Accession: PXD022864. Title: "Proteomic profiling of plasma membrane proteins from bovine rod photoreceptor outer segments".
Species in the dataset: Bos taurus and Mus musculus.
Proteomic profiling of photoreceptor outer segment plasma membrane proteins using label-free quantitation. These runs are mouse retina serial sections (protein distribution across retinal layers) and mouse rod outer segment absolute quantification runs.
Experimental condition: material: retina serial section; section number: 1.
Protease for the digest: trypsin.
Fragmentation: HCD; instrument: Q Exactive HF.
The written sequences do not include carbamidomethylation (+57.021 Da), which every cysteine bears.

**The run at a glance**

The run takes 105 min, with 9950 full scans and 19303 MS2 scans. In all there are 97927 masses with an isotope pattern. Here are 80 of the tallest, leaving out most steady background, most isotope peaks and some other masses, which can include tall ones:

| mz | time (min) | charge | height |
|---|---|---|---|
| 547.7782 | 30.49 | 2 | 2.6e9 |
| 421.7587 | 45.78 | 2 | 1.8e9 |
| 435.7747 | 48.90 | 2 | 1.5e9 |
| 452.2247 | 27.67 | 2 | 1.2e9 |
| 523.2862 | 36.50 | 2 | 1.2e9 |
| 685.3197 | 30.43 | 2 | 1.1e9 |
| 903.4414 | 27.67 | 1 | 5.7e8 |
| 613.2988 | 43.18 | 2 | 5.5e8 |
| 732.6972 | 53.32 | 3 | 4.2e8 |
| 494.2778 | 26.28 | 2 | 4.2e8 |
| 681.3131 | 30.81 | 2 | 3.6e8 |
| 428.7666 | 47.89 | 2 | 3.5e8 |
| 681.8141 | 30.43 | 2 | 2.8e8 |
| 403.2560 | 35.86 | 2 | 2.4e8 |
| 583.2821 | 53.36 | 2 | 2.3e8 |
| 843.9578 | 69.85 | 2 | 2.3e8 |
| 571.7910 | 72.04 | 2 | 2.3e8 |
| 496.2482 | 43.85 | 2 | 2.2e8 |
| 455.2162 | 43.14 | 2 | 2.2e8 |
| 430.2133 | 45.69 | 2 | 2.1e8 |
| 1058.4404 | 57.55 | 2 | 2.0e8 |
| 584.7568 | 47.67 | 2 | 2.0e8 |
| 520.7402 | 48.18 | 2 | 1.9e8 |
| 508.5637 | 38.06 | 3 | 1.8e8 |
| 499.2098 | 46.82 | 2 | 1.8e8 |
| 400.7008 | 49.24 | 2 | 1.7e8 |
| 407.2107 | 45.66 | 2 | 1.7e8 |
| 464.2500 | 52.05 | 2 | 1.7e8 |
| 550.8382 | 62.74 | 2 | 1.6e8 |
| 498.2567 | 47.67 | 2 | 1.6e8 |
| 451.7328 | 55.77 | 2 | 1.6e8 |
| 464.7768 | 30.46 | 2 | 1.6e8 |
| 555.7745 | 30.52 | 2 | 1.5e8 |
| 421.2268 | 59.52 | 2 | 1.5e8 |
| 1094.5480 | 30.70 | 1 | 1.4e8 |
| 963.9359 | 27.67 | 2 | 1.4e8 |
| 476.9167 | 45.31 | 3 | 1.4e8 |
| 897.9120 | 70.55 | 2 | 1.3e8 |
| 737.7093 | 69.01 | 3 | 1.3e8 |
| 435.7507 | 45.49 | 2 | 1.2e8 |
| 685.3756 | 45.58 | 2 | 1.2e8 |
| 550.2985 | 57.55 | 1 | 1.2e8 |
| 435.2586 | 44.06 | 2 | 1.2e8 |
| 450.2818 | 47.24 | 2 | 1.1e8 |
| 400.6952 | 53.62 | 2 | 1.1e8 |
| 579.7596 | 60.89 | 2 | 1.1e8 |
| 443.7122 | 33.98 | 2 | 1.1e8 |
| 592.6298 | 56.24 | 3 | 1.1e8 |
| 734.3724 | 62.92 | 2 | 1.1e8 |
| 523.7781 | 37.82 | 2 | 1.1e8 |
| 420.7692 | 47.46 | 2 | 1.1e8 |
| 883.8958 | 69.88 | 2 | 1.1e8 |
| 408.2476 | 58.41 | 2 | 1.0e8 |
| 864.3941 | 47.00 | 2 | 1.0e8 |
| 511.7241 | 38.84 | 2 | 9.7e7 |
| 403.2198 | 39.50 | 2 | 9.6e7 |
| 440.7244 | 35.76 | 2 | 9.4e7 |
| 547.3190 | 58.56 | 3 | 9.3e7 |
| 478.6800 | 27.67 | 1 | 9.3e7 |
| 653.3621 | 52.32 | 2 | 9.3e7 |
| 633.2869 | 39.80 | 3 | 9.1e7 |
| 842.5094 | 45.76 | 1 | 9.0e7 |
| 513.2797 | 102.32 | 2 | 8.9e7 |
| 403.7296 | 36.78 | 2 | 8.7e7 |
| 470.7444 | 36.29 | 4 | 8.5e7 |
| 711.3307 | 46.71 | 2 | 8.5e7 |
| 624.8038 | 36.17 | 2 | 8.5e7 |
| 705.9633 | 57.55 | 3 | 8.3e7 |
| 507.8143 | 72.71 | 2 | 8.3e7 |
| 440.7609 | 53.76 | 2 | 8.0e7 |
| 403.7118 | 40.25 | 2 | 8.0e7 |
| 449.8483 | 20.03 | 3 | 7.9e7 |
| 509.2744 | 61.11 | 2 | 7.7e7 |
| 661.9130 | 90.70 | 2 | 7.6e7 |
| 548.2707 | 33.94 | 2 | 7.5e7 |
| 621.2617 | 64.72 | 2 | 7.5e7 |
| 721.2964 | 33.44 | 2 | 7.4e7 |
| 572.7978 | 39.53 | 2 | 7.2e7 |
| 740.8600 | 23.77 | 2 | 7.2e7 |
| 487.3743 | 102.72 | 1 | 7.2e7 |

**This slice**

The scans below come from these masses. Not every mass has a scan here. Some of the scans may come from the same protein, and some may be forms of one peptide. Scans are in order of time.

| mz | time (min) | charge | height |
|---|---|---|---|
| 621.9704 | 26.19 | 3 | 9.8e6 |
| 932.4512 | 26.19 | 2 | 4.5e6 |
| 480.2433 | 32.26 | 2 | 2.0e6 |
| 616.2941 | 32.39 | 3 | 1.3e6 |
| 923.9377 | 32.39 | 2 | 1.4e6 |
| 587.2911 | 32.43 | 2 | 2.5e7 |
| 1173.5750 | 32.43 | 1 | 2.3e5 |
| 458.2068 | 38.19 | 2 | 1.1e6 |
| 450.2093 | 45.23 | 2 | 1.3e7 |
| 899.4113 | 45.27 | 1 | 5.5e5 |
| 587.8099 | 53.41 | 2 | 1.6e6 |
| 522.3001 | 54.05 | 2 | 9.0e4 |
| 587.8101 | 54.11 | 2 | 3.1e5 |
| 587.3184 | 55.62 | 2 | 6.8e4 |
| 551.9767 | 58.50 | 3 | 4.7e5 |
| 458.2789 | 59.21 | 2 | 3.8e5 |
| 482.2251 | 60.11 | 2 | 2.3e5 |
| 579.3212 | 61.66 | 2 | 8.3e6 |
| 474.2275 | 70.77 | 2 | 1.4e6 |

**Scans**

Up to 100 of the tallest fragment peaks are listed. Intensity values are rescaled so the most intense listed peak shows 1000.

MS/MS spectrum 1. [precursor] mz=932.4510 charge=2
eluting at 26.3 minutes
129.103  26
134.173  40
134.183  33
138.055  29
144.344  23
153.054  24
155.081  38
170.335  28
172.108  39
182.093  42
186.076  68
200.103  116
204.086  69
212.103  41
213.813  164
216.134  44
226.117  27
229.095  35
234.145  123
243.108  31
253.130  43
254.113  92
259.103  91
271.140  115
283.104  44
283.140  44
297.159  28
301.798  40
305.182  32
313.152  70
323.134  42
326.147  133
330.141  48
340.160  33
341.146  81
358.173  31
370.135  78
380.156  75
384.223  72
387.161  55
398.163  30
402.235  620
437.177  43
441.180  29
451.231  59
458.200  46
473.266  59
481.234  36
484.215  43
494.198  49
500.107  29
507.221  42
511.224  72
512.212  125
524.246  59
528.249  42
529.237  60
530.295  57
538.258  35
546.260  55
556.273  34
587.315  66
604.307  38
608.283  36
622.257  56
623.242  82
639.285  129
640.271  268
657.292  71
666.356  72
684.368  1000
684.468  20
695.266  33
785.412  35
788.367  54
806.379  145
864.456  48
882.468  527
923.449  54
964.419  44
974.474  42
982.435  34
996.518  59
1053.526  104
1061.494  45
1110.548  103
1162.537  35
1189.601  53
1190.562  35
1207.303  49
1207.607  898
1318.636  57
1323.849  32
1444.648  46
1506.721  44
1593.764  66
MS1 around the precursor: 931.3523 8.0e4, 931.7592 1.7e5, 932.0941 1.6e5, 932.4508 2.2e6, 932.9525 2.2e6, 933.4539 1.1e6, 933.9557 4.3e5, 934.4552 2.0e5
Candidates:
1. QAASGNQPGGNPTPGGAPASK	0.99
Source protein: a variant or close relative of Rod cGMP-specific 3',5'-cyclic phosphodiesterase subunit alpha (Pde6a, P27664)
Fragment assignments: 684.368 [y8], 1207.607 [y14], 402.235 [y4], 882.468 [y10], 640.271 [b7-NH3], 326.147 [int. PGGN], 639.285 [b7-H2O], 512.212 [b6-NH3], 234.145 [y2], 200.103 [b2], 271.140 [b3], 1053.526 [y12], 1110.548 [y13], 254.113 [b3-NH3], 259.103 [int. SGN], 341.146 [b4-NH3], 666.356 [y8-H2O], 511.224 [b6-H2O], 384.223 [y4-H2O], 657.292 [b7], 313.152 [int. NPT], 587.315 [y7], 1593.764 [y18], 529.237 [b6], 996.518 [y11], 451.231 [int. PGGAPA], 524.246 [int. PGGNPT], 1318.636 [y15-NH3], 530.295 [y6], 387.161 [int. SGNQ], 923.449 [prec-H2O^2+], 1189.601 [y14-H2O], 864.456 [y10-H2O], 330.141 [int. ASGN], 1444.648 [b17-H2O], 1506.721 [y17], 283.140 [int. QPG], 964.419 [b11-H2O], 216.134 [y2-H2O], 253.130 [b3-H2O], 182.093 [b2-H2O], 212.103 [int. NP], 172.108 [a2], 155.081 [int. PG], 604.307 [y14^2+], 785.412 [y9], 229.095 [int. GGN], 982.435 [b11], 340.160 [b4-H2O], 305.182 [y3], 358.173 [b4], 243.108 [int. NQ], 398.163 [b5-NH3], 226.117 [int. QP], 129.103 [y1-H2O]

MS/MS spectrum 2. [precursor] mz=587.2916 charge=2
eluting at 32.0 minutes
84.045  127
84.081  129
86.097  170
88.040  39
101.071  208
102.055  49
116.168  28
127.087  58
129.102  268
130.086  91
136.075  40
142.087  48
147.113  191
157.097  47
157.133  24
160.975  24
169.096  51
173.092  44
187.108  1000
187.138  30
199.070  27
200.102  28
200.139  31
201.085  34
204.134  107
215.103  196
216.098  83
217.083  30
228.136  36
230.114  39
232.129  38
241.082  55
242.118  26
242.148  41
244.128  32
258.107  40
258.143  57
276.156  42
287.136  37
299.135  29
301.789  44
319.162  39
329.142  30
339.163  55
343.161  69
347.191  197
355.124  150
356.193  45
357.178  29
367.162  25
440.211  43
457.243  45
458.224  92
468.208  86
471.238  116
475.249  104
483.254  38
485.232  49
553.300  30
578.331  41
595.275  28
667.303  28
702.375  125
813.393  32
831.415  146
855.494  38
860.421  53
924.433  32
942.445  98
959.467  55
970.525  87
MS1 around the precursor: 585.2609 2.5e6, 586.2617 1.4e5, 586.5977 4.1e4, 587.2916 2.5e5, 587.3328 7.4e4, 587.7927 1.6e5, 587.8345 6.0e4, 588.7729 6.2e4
Candidates:
1. DVQENLQAEK	0.99
Source protein: Rod cGMP-specific 3',5'-cyclic phosphodiesterase subunit alpha (Pde6a, P27664)
Fragment assignments: 187.108 [a2], 129.102 [y1-H2O], 101.071 [immonium Q], 347.191 [y3], 215.103 [b2], 147.113 [y1], 86.097 [immonium L/I], 831.415 [y7], 84.081 [immonium K-NH3], 84.045 [immonium E-H2O], 702.375 [y6], 471.238 [y8-H2O^2+], 475.249 [y4], 942.445 [y8-NH3], 458.224 [y4-NH3], 130.086 [y1-NH3], 343.161 [b3], 258.143 [y2-H2O], 339.163 [int. VQE-H2O], 959.467 [y8], 485.232 [int. QENL], 102.055 [immonium E], 457.243 [y4-H2O], 356.193 [int. NLQ], 173.092 [int. AE-CO], 276.156 [y2], 242.148 [int. LQ], 258.107 [int. QE], 230.114 [int. QE-CO], 88.040 [a1], 201.085 [int. AE], 329.142 [int. QAE], 357.178 [int. VQE], 200.102 [int. QA]

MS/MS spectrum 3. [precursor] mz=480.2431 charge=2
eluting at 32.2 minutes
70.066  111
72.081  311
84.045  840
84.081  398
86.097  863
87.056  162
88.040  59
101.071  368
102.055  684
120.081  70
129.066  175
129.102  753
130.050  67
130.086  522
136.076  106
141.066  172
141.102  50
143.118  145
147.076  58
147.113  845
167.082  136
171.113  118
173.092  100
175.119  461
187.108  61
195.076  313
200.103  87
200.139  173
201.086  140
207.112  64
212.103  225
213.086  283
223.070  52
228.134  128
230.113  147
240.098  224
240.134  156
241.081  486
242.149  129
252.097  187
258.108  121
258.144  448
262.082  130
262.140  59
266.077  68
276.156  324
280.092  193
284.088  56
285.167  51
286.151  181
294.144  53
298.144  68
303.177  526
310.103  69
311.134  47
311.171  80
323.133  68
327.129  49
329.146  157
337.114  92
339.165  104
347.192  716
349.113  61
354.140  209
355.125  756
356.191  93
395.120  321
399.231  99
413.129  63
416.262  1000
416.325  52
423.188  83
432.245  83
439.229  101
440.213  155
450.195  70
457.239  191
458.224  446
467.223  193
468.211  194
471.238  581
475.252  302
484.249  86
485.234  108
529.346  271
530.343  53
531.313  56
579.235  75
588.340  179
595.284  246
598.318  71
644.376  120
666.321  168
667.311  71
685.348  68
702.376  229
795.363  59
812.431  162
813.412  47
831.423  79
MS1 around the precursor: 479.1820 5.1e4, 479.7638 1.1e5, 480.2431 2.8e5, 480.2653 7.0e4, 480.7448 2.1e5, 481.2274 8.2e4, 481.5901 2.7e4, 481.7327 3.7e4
Relative to scan 2, this peptide measures about 214.10 Da lighter. The peaks in common include that scan's y1, y2, y3, y4, y6 and y7.
Candidates:
1. QENLQAEK	0.99
Source protein: Rod cGMP-specific 3',5'-cyclic phosphodiesterase subunit alpha (Pde6a, P27664)
Fragment assignments: 86.097 [immonium L/I], 147.113 [y1], 84.045 [immonium E-H2O], 355.125 [b3-NH3], 129.102 [y1-H2O], 347.192 [y3], 102.055 [immonium E], 471.238 [prec-H2O^2+], 130.086 [y1-NH3], 241.081 [b2-NH3], 258.144 [y2-H2O], 458.224 [y4-NH3], 84.081 [immonium K-NH3], 101.071 [a1], 276.156 [y2], 475.252 [y4], 595.284 [b5-H2O], 702.376 [y6], 240.098 [b2-H2O], 354.140 [b3-H2O], 468.211 [b4-NH3], 467.223 [b4-H2O], 457.239 [y4-H2O], 588.340 [y5], 200.139 [int. NL-CO], 666.321 [b6-H2O], 87.056 [immonium N], 329.146 [int. QAE], 230.113 [a2], 201.086 [int. AE], 242.149 [int. LQ], 228.134 [int. NL], 258.108 [b2], 485.234 [b4], 173.092 [int. AE-CO], 356.191 [int. NLQ], 200.103 [int. QA], 831.423 [y7], 667.311 [b6-NH3], 685.348 [y6-NH3], 795.363 [b7-H2O], 311.134 [int. QAE-H2O], 813.412 [y7-H2O]

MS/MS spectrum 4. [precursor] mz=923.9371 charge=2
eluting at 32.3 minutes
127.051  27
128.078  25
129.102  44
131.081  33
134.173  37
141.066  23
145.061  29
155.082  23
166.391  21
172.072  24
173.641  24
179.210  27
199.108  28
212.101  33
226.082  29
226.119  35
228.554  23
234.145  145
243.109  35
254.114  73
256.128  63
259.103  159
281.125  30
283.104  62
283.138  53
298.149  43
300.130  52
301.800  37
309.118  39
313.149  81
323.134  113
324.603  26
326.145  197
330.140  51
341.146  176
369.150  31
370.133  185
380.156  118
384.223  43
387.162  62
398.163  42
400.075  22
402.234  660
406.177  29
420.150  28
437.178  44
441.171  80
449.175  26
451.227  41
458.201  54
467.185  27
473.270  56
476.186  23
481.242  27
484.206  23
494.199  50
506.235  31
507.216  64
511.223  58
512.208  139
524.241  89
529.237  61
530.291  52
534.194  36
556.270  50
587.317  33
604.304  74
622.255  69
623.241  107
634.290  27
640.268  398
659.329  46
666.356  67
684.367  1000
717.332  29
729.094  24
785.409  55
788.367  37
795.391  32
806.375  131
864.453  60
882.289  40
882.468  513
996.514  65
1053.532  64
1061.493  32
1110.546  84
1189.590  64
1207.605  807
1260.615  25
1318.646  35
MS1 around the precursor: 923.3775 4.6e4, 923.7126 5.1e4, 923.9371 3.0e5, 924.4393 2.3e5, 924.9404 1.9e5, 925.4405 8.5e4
Compared with scan 1, this peptide measures about 17.03 Da lighter. The peaks in common include scan 1's y8, y9, y10, y11, y12, y13, y14 and y14^2+. Shifted by that mass: that scan's b3 to 254.114, b4 to 341.146, b6 to 512.208, b7 to 640.268.
Candidates:
1. (pyro)-QAASGNQPGGNPTPGGAPASK	0.99
Source protein: a variant or close relative of Rod cGMP-specific 3',5'-cyclic phosphodiesterase subunit alpha (Pde6a, P27664)
Fragment assignments: 684.367 [y8], 1207.605 [y14], 402.234 [y4], 882.468 [y10], 640.268 [b7], 326.145 [int. PGGN], 341.146 [b4], 259.103 [int. SGN], 234.145 [y2], 512.208 [b6], 380.156 [b5-H2O], 323.134 [b4-H2O], 623.241 [b7-NH3], 1110.546 [y13], 313.149 [a4], 604.304 [y14^2+], 254.114 [b3], 622.255 [b7-H2O], 666.356 [y8-H2O], 996.514 [y11], 1053.532 [y12], 1189.590 [y14-H2O], 256.128 [int. TPG], 387.162 [int. SGNQ], 864.453 [y10-H2O], 473.270 [y5], 785.409 [y9], 283.138 [int. QPG], 300.130 [int. GNQ], 530.291 [y6], 330.140 [int. ASGN], 494.199 [b6-H2O], 659.329 [y15-H2O^2+], 129.102 [y1-H2O], 384.223 [y4-H2O], 398.163 [b5], 451.227 [int. PGGAPA], 788.367 [y18-H2O^2+], 226.119 [a3], 243.109 [int. NQ], 1318.646 [y15-NH3], 587.317 [y7], 212.101 [int. NP], 145.061 [int. SG], 199.108 [int. PT], 127.051 [int. SG-H2O], 481.242 [int. PTPGGA], 172.072 [int. GN], 155.082 [a2]

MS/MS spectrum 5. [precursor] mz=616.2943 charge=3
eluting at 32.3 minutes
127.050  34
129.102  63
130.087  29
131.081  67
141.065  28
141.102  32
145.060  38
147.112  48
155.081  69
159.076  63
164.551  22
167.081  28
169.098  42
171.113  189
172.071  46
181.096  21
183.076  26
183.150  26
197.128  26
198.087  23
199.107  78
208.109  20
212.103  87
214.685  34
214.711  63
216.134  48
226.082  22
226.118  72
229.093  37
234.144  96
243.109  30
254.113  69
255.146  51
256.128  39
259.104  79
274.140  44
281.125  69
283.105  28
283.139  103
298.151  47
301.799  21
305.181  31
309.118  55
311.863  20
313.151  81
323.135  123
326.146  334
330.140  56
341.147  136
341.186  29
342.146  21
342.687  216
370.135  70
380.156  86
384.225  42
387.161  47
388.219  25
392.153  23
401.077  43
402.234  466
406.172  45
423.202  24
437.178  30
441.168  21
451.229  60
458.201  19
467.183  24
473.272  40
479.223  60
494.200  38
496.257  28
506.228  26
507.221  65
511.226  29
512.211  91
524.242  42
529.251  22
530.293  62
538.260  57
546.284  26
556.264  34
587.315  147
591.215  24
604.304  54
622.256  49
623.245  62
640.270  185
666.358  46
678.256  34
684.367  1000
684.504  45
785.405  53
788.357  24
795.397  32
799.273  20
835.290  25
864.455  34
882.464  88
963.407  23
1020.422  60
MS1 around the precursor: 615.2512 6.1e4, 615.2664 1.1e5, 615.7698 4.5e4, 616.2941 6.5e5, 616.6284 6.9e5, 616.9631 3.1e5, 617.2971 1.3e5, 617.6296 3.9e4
The same neutral mass as scan 4, in a different charge state and at about the same time. The peaks in common include scan 4's y2, y4, y5, y6, y7, y8, y10 and y14^2+.
Candidates:
1. (pyro)-QAASGNQPGGNPTPGGAPASK	0.99
Source protein: a variant or close relative of Rod cGMP-specific 3',5'-cyclic phosphodiesterase subunit alpha (Pde6a, P27664)
Fragment assignments: 684.367 [y8], 402.234 [y4], 326.146 [int. PGGN], 342.687 [y8^2+], 171.113 [int. PT-CO], 640.270 [b7], 587.315 [y7], 341.147 [b4], 323.135 [b4-H2O], 283.139 [int. QPG], 234.144 [y2], 512.211 [b6], 882.464 [y10], 212.103 [int. NP], 380.156 [b5-H2O], 313.151 [a4], 259.104 [int. SGN], 199.107 [int. PT], 226.118 [a3], 254.113 [b3], 155.081 [a2], 131.081 [int. AS-CO], 129.102 [y1-H2O], 159.076 [int. AS], 530.293 [y6], 623.245 [b7-NH3], 451.229 [int. PGGAPA], 330.140 [int. ASGN], 604.304 [y14^2+], 622.256 [b7-H2O], 216.134 [y2-H2O], 147.112 [y1], 387.161 [int. SGNQ], 666.358 [y8-H2O], 172.071 [int. GN], 169.098 [int. AP], 524.242 [int. PGGNPT], 384.225 [y4-H2O], 473.272 [y5], 256.128 [int. TPG], 145.060 [int. SG], 494.200 [b6-H2O], 229.093 [int. GGN], 864.455 [y10-H2O], 127.050 [int. SG-H2O], 141.102 [int. AP-CO], 305.181 [y3], 243.109 [int. NQ], 130.087 [y1-NH3], 141.065 [int. AS-H2O], 183.076 [b2], 181.096 [int. PT-H2O]

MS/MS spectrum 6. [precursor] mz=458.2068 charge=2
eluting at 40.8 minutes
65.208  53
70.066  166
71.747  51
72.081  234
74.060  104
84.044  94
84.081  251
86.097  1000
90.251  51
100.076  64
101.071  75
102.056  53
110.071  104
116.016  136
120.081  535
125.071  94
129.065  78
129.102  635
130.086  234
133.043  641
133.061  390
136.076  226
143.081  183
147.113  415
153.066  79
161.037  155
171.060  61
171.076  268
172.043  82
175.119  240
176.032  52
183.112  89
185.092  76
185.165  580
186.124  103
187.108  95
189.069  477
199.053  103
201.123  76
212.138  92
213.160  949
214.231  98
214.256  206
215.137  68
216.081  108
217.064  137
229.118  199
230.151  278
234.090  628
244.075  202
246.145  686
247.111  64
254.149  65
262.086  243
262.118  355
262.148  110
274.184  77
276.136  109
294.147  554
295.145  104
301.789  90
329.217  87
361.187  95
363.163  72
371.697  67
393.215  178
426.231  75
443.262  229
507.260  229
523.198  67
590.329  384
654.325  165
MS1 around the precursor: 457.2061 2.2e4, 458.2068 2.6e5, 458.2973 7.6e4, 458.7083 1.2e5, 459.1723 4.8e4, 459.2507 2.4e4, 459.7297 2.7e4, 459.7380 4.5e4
Candidates:
1. CTFNVM(ox)K	0.99
Source protein: Rod cGMP-specific 3',5'-cyclic phosphodiesterase subunit alpha (Pde6a, P27664)
Fragment assignments: 133.043 [a1], 129.102 [y1-H2O], 234.090 [a2], 294.147 [y2], 120.081 [immonium F], 147.113 [y1], 590.329 [y5-CH4SO], 230.151 [y2-CH4SO], 84.081 [immonium K-NH3], 262.086 [b2], 72.081 [immonium V], 130.086 [y1-NH3], 443.262 [y4-CH4SO], 507.260 [y4], 244.075 [b2-H2O], 393.215 [y3], 654.325 [y5], 276.136 [y2-H2O], 74.060 [immonium T], 361.187 [int. FNV], 329.217 [y3-CH4SO], 363.163 [int. TFN], 523.198 [b4]

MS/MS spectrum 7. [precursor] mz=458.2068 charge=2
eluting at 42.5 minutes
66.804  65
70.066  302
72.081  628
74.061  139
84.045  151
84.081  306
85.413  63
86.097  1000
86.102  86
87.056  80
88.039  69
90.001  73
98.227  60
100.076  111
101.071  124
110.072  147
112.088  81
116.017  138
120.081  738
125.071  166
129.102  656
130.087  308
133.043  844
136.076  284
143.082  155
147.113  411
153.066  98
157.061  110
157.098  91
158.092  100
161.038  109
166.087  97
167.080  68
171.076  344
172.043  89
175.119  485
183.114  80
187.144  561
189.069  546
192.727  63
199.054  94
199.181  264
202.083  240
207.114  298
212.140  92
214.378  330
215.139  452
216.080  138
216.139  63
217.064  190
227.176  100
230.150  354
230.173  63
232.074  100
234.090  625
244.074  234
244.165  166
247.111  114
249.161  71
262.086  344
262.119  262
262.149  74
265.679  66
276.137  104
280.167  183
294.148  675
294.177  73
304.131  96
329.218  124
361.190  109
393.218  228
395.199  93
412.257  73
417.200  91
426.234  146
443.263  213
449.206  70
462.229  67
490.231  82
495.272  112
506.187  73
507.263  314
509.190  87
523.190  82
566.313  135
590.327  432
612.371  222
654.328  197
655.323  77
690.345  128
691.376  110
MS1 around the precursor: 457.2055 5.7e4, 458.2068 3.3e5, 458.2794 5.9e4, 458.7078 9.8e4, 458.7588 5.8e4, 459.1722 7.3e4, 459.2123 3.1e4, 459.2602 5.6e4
The same precursor as scan 6, but 2 min later. Recurring here: that scan's b2, b4, y1, y2, y3, y4 and y5.
Candidates:
1. CTFNVM(ox)K	0.99
Source protein: Rod cGMP-specific 3',5'-cyclic phosphodiesterase subunit alpha (Pde6a, P27664)
Fragment assignments: 133.043 [a1], 120.081 [immonium F], 294.148 [y2], 129.102 [y1-H2O], 72.081 [immonium V], 234.090 [a2], 590.327 [y5-CH4SO], 147.113 [y1], 230.150 [y2-CH4SO], 262.086 [b2], 507.263 [y4], 130.087 [y1-NH3], 84.081 [immonium K-NH3], 244.074 [b2-H2O], 393.218 [y3], 443.263 [y4-CH4SO], 654.328 [y5], 74.061 [immonium T], 329.218 [y3-CH4SO], 691.376 [y6-CH4SO], 361.190 [int. FNV], 276.137 [y2-H2O], 490.231 [y4-NH3], 523.190 [b4], 87.056 [immonium N], 449.206 [prec-H2O^2+]

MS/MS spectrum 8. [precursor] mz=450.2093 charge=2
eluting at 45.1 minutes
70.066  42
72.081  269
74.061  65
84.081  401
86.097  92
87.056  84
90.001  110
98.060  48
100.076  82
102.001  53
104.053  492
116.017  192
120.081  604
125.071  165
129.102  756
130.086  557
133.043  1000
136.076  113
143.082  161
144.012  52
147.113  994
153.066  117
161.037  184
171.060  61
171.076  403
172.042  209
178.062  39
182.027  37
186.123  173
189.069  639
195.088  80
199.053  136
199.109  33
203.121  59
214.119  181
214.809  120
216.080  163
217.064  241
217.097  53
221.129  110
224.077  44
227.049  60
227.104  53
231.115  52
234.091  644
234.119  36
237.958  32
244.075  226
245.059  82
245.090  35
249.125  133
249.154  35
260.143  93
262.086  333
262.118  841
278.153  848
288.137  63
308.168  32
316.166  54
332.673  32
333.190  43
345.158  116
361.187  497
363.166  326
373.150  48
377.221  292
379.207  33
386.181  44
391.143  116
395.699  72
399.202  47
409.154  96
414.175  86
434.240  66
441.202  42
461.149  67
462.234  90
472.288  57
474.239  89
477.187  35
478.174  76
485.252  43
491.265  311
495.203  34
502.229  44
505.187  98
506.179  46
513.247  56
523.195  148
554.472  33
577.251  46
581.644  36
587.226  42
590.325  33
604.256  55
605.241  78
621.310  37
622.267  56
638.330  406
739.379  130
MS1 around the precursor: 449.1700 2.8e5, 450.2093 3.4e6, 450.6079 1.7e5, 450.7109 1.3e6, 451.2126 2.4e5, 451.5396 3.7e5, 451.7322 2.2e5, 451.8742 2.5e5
Relative to scan 6, this peptide measures about 16.00 Da lighter. Recurring here: scan 6's b2, b4 and y1. Moved by the same mass: that scan's y2 to 278.153, y3 to 377.221, y4 to 491.265, y5 to 638.330.
Candidates:
1. CTFNVMK	0.99
Source protein: Rod cGMP-specific 3',5'-cyclic phosphodiesterase subunit alpha (Pde6a, P27664)
Fragment assignments: 133.043 [a1], 147.113 [y1], 278.153 [y2], 262.118 [int. FN], 129.102 [y1-H2O], 234.091 [a2], 120.081 [immonium F], 130.086 [y1-NH3], 361.187 [y6-H2O^2+], 104.053 [immonium M], 638.330 [y5], 84.081 [immonium K-NH3], 262.086 [b2], 363.166 [int. TFN], 491.265 [y4], 377.221 [y3], 72.081 [immonium V], 244.075 [b2-H2O], 214.119 [int. NV], 186.123 [int. NV-CO], 523.195 [b4], 249.125 [int. TF], 739.379 [y6], 345.158 [int. NVM], 391.143 [b3-H2O], 221.129 [int. TF-CO], 505.187 [b4-H2O], 409.154 [b3], 260.143 [y2-H2O], 462.234 [int. TFNV], 474.239 [y4-NH3], 87.056 [immonium N], 605.241 [b5-NH3], 74.061 [immonium T], 203.121 [int. VM-CO], 622.267 [b5], 604.256 [b5-H2O], 231.115 [int. VM], 441.202 [prec-H2O^2+], 621.310 [y5-NH3], 495.203 [a4]

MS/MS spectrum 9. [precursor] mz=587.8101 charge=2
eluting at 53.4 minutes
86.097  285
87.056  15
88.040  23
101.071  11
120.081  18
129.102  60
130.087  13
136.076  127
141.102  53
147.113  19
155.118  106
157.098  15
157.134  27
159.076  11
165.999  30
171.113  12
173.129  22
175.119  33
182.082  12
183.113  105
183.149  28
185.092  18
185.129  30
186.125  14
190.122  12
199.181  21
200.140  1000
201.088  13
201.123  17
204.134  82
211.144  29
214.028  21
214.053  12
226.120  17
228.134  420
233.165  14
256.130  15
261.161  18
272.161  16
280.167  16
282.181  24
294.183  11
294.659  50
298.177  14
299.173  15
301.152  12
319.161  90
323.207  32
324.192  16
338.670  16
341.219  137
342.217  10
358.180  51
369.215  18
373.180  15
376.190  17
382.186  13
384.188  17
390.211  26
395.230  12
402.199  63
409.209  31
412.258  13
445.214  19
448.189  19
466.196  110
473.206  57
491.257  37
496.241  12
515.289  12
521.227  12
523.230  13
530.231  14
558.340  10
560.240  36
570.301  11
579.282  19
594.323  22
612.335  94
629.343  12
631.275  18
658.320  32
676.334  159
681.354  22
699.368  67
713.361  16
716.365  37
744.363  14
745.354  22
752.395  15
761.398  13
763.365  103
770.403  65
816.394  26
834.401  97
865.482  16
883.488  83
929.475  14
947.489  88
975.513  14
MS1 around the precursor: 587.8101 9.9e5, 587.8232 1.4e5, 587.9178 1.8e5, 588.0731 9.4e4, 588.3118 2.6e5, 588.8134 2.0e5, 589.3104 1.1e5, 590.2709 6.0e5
Candidates:
1. NILASPIM(ox)N(deam)GK	0.99
Source protein: Rod cGMP-specific 3',5'-cyclic phosphodiesterase subunit alpha (Pde6a, P27664)
Fragment assignments: 200.140 [a2], 228.134 [b2], 86.097 [immonium L/I], 676.334 [y6], 341.219 [b3], 466.196 [y4], 763.365 [y7], 834.401 [y8], 612.335 [y6-CH4SO], 319.161 [y3], 947.489 [y9], 883.488 [y9-CH4SO], 204.134 [y2], 699.368 [y7-CH4SO], 770.403 [y8-CH4SO], 402.199 [y4-CH4SO], 129.102 [y1-H2O], 473.206 [int. PIM(ox)N(deam)], 358.180 [int. PIM(ox)], 323.207 [b3-H2O], 185.129 [int. LA], 211.144 [int. PI], 183.149 [int. PI-CO], 157.134 [int. LA-CO], 816.394 [y8-H2O], 745.354 [y7-H2O], 445.214 [int. SPIM(ox)], 448.189 [y4-H2O], 147.113 [y1], 579.282 [y5], 185.092 [int. SP], 369.215 [int. LASP], 272.161 [int. LAS], 324.192 [b3-NH3], 280.167 [int. SPI-H2O], 338.670 [y6^2+], 373.180 [y7-H2O^2+], 87.056 [a1], 256.130 [int. ASP], 157.098 [int. SP-CO], 929.475 [y9-H2O], 186.125 [y2-H2O], 530.231 [int. PIM(ox)N(deam)G], 298.177 [int. SPI], 382.186 [y7^2+], 130.087 [y1-NH3], 412.258 [b4], 395.230 [b4-NH3], 301.152 [y3-H2O], 159.076 [int. AS]

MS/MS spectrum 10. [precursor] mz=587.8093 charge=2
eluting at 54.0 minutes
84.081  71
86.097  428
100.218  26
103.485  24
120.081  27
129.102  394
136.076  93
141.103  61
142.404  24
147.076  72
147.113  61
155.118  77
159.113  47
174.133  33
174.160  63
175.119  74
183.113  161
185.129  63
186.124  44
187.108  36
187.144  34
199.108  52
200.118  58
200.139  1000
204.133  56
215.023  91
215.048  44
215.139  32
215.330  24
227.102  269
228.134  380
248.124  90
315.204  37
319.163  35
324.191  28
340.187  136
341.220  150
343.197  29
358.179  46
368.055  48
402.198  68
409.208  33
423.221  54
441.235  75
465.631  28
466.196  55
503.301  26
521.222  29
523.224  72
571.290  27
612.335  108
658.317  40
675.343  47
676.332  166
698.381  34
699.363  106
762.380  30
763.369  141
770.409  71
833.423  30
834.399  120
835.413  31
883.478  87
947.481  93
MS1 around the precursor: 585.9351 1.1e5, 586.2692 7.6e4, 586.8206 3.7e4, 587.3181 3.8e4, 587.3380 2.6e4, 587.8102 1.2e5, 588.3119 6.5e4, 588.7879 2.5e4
Same precursor as scan 9. Shared peaks include that scan's y1, y2, y3, y4, y6, y7, y8 and y9.
Candidates:
1. NILASPIM(ox)N(deam)GK	0.99
Source protein: Rod cGMP-specific 3',5'-cyclic phosphodiesterase subunit alpha (Pde6a, P27664)
Fragment assignments: 200.139 [a2], 86.097 [immonium L/I], 129.102 [y1-H2O], 228.134 [b2], 676.332 [y6], 341.220 [b3], 763.369 [y7], 834.399 [y8], 612.335 [y6-CH4SO], 699.363 [y7-CH4SO], 947.481 [y9], 84.081 [immonium K-NH3], 770.409 [y8-CH4SO], 402.198 [y4-CH4SO], 185.129 [int. LA], 147.113 [y1], 204.133 [y2], 466.196 [y4], 358.179 [int. PIM(ox)], 186.124 [y2-H2O], 187.108 [y2-NH3], 319.163 [y3], 324.191 [b3-NH3]

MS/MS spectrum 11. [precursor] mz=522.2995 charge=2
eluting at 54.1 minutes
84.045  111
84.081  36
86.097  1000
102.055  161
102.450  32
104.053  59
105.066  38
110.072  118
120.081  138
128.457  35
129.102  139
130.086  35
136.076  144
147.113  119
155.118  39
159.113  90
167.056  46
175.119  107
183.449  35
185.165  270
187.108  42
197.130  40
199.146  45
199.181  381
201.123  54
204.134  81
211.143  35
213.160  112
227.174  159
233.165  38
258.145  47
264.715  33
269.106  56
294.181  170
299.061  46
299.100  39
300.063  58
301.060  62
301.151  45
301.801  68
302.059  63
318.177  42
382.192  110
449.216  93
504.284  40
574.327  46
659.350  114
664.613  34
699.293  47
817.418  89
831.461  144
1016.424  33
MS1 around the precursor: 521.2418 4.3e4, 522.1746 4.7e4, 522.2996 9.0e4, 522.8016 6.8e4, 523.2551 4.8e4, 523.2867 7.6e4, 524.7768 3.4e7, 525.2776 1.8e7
Candidates:
1. ILASPIMNGK	0.99
Source protein: Rod cGMP-specific 3',5'-cyclic phosphodiesterase subunit alpha (Pde6a, P27664)
Fragment assignments: 86.097 [immonium L/I], 199.181 [a2], 227.174 [b2], 129.102 [y1-H2O], 147.113 [y1], 659.350 [y6], 449.216 [y4], 817.418 [y8], 204.134 [y2], 104.053 [immonium M], 301.151 [y3-NH3], 318.177 [y3], 187.108 [y2-NH3], 84.081 [immonium K-NH3], 130.086 [y1-NH3], 211.143 [int. PI]

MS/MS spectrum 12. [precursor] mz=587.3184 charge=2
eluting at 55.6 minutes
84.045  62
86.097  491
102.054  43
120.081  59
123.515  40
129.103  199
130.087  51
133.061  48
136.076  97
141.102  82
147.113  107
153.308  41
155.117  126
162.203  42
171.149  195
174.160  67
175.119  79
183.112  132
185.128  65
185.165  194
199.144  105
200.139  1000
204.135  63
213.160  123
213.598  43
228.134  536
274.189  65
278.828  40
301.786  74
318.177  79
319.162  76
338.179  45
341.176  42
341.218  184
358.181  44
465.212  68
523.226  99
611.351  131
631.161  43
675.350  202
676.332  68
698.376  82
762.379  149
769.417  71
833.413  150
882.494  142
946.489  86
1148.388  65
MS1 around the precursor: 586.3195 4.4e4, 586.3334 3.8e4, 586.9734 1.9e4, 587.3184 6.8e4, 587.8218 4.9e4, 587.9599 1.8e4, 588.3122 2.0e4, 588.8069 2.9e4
Against scan 10, the neutral mass is about 0.98 Da lighter. Shared peaks include that scan's b2, b3, y1 and y2. Moved by the same mass: that scan's y3 to 318.177, y4 to 465.212, y6 to 675.350, y7 to 762.379, y8 to 833.413.
Candidates:
1. NILASPIM(ox)NGK	0.99
Source protein: Rod cGMP-specific 3',5'-cyclic phosphodiesterase subunit alpha (Pde6a, P27664)
Fragment assignments: 200.139 [a2], 228.134 [b2], 86.097 [immonium L/I], 675.350 [y6], 129.103 [y1-H2O], 341.218 [b3], 833.413 [y8], 762.379 [y7], 611.351 [y6-CH4SO], 147.113 [y1], 318.177 [y3], 769.417 [y8-CH4SO], 465.212 [y4], 185.128 [int. LA], 204.135 [y2], 130.087 [y1-NH3], 338.179 [y6^2+], 358.181 [int. PIM(ox)]

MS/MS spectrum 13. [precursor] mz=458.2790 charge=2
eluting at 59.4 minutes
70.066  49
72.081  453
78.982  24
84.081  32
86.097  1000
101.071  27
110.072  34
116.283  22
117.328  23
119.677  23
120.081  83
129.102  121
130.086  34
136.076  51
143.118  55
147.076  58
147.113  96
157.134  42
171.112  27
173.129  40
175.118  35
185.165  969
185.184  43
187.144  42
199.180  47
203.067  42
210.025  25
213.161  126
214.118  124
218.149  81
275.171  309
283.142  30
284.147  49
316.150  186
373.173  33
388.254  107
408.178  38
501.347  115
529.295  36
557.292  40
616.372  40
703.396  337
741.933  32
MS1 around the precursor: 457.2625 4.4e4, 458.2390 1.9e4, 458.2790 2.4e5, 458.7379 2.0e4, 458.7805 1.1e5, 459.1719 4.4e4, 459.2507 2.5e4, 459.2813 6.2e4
Candidates:
1. VISDLLGAK	0.99
Source protein: Rod cGMP-specific 3',5'-cyclic phosphodiesterase subunit alpha (Pde6a, P27664)
Fragment assignments: 86.097 [immonium L/I], 185.165 [a2], 72.081 [immonium V], 703.396 [y7], 275.171 [y3], 316.150 [int. ISD], 213.161 [b2], 129.102 [y1-H2O], 501.347 [y5], 388.254 [y4], 147.113 [y1], 218.149 [y2], 143.118 [int. LG-CO], 203.067 [int. SD], 616.372 [y6], 130.086 [y1-NH3], 84.081 [immonium K-NH3], 171.112 [int. LG]

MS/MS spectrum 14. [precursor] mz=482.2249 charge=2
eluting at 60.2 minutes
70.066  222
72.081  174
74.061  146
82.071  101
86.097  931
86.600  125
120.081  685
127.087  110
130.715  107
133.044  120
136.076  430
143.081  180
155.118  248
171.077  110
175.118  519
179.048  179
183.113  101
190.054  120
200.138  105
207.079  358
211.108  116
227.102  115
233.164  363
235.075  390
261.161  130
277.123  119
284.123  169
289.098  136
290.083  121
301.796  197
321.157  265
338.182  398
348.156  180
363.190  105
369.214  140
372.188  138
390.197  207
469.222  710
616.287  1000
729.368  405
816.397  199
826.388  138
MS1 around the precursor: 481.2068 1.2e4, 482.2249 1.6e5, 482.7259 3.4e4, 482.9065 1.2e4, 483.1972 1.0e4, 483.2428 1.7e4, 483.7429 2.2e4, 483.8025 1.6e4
Candidates:
1. M(ox)SLFMYR	0.99
Source protein: Rod cGMP-specific 3',5'-cyclic phosphodiesterase subunit alpha (Pde6a, P27664)
Fragment assignments: 616.287 [y4], 86.097 [immonium L/I], 469.222 [y3], 120.081 [immonium F], 175.118 [y1], 136.076 [immonium Y], 729.368 [y5], 338.182 [y2], 235.075 [b2], 207.079 [a2], 321.157 [y2-NH3], 816.397 [y6], 348.156 [b3], 171.077 [b2-CH4SO]

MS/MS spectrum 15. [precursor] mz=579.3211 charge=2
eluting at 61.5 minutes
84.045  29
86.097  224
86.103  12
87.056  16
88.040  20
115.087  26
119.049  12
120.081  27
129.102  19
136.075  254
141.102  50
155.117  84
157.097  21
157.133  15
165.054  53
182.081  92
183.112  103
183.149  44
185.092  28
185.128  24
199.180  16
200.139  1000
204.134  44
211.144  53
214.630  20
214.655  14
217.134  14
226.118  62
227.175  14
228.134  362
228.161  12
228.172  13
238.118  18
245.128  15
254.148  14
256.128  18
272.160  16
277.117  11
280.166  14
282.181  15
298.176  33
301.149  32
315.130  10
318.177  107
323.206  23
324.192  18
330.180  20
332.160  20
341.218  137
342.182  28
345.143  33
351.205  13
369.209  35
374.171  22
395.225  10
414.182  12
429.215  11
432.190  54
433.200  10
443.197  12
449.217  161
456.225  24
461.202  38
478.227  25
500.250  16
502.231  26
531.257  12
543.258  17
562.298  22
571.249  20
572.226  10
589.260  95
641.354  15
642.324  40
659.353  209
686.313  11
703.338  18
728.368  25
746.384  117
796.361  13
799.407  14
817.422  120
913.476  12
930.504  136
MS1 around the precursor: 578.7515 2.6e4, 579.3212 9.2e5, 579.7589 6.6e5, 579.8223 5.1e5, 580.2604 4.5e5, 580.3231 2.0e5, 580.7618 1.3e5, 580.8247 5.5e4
Relative to scan 12, the neutral mass is about 15.99 Da lighter. Shared peaks include that scan's b2, b3, y2 and y3. Moved by the same mass, divided by the ion's charge: that scan's y4 to 449.217, y6 to 659.353, y6^2+ to 330.180, y7 to 746.384, y8 to 817.422.
Candidates:
1. NILASPIMNGK	0.99
Source protein: Rod cGMP-specific 3',5'-cyclic phosphodiesterase subunit alpha (Pde6a, P27664)
Fragment assignments: 200.139 [a2], 228.134 [b2], 86.097 [immonium L/I], 659.353 [y6], 449.217 [y4], 341.218 [b3], 930.504 [y9], 817.422 [y8], 746.384 [y7], 318.177 [y3], 432.190 [y4-NH3], 211.144 [int. PI], 183.149 [int. PI-CO], 204.134 [y2], 642.324 [y6-NH3], 298.176 [int. SPI], 301.149 [y3-NH3], 185.092 [int. SP], 342.182 [int. PIM], 728.368 [y7-H2O], 185.128 [int. LA], 456.225 [int. PIMN], 323.206 [b3-H2O], 562.298 [y5], 157.097 [int. SP-CO], 330.180 [y6^2+], 129.102 [y1-H2O], 238.118 [int. ASP-H2O], 324.192 [b3-NH3], 256.128 [int. ASP], 199.180 [int. IL-CO], 272.160 [int. LAS], 87.056 [a1], 157.133 [int. LA-CO], 280.166 [int. SPI-H2O], 799.407 [y8-H2O], 254.148 [int. LAS-H2O], 227.175 [int. IL], 913.476 [y9-NH3], 429.215 [int. SPIM], 395.225 [b4-NH3]

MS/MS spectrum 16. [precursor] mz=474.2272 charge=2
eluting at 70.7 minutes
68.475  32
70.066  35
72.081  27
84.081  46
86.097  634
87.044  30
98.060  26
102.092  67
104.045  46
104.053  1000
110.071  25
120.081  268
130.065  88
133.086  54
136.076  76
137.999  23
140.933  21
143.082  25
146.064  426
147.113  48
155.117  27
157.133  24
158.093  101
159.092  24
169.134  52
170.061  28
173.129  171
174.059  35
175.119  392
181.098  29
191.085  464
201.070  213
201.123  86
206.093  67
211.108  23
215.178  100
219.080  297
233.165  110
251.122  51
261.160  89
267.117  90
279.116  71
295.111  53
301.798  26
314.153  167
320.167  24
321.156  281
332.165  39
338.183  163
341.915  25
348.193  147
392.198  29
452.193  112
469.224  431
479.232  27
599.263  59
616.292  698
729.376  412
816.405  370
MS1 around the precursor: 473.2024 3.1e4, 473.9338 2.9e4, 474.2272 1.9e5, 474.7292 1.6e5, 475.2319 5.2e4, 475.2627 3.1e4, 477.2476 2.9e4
Compared with scan 14, this peptide measures about 16.00 Da lighter. Shared peaks include scan 14's y1, y2, y3, y4, y5 and y6. Moved by the same mass: scan 14's b2 to 219.080, b3 to 332.165.
Candidates:
1. MSLFMYR	0.99
Source protein: Rod cGMP-specific 3',5'-cyclic phosphodiesterase subunit alpha (Pde6a, P27664)
Fragment assignments: 104.053 [immonium M], 616.292 [y4], 86.097 [immonium L/I], 191.085 [a2], 469.224 [y3], 729.376 [y5], 175.119 [y1], 816.405 [y6], 219.080 [b2], 321.156 [y2-NH3], 120.081 [immonium F], 201.070 [b2-H2O], 173.129 [int. SL-CO], 314.153 [b3-H2O], 338.183 [y2], 348.193 [int. SLF], 452.193 [y3-NH3], 233.165 [int. LF-CO], 158.093 [y1-NH3], 267.117 [int. MY-CO], 261.160 [int. LF], 201.123 [int. SL], 136.076 [immonium Y], 279.116 [int. FM], 599.263 [y4-NH3], 295.111 [int. MY], 251.122 [int. FM-CO], 332.165 [b3], 392.198 [int. LFM], 479.232 [b4]

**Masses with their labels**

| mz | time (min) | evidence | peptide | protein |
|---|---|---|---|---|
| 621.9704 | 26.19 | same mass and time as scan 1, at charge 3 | QAASGNQPGGNPTPGGAPASK | a variant or close relative of Pde6a |
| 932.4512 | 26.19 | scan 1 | QAASGNQPGGNPTPGGAPASK | a variant or close relative of Pde6a |
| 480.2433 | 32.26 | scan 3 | QENLQAEK | Pde6a |
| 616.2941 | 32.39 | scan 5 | (pyro)-QAASGNQPGGNPTPGGAPASK | a variant or close relative of Pde6a |
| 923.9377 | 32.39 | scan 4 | (pyro)-QAASGNQPGGNPTPGGAPASK | a variant or close relative of Pde6a |
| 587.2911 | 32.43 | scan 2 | DVQENLQAEK | Pde6a |
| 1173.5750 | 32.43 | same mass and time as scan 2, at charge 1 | DVQENLQAEK | Pde6a |
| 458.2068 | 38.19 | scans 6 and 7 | CTFNVM(ox)K | Pde6a |
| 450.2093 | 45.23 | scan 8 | CTFNVMK | Pde6a |
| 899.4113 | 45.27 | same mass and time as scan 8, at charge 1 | CTFNVMK | Pde6a |
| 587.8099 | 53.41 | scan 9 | NILASPIM(ox)N(deam)GK | Pde6a |
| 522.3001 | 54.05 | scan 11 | ILASPIMNGK | Pde6a |
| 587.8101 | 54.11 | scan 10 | NILASPIM(ox)N(deam)GK | Pde6a |
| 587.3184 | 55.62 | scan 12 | NILASPIM(ox)NGK | Pde6a |
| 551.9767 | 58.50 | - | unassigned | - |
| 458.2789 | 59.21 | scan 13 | VISDLLGAK | Pde6a |
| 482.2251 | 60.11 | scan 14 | M(ox)SLFMYR | Pde6a |
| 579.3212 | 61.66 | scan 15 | NILASPIMNGK | Pde6a |
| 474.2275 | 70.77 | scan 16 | MSLFMYR | Pde6a |

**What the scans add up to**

- Scans 1, 2, 3, 4, 5, 6, 7, 8, 9, 10, 11, 12, 13, 14, 15 and 16: 8 peptides of Rod cGMP-specific 3',5'-cyclic phosphodiesterase subunit alpha (Pde6a, P27664) or of its close relatives.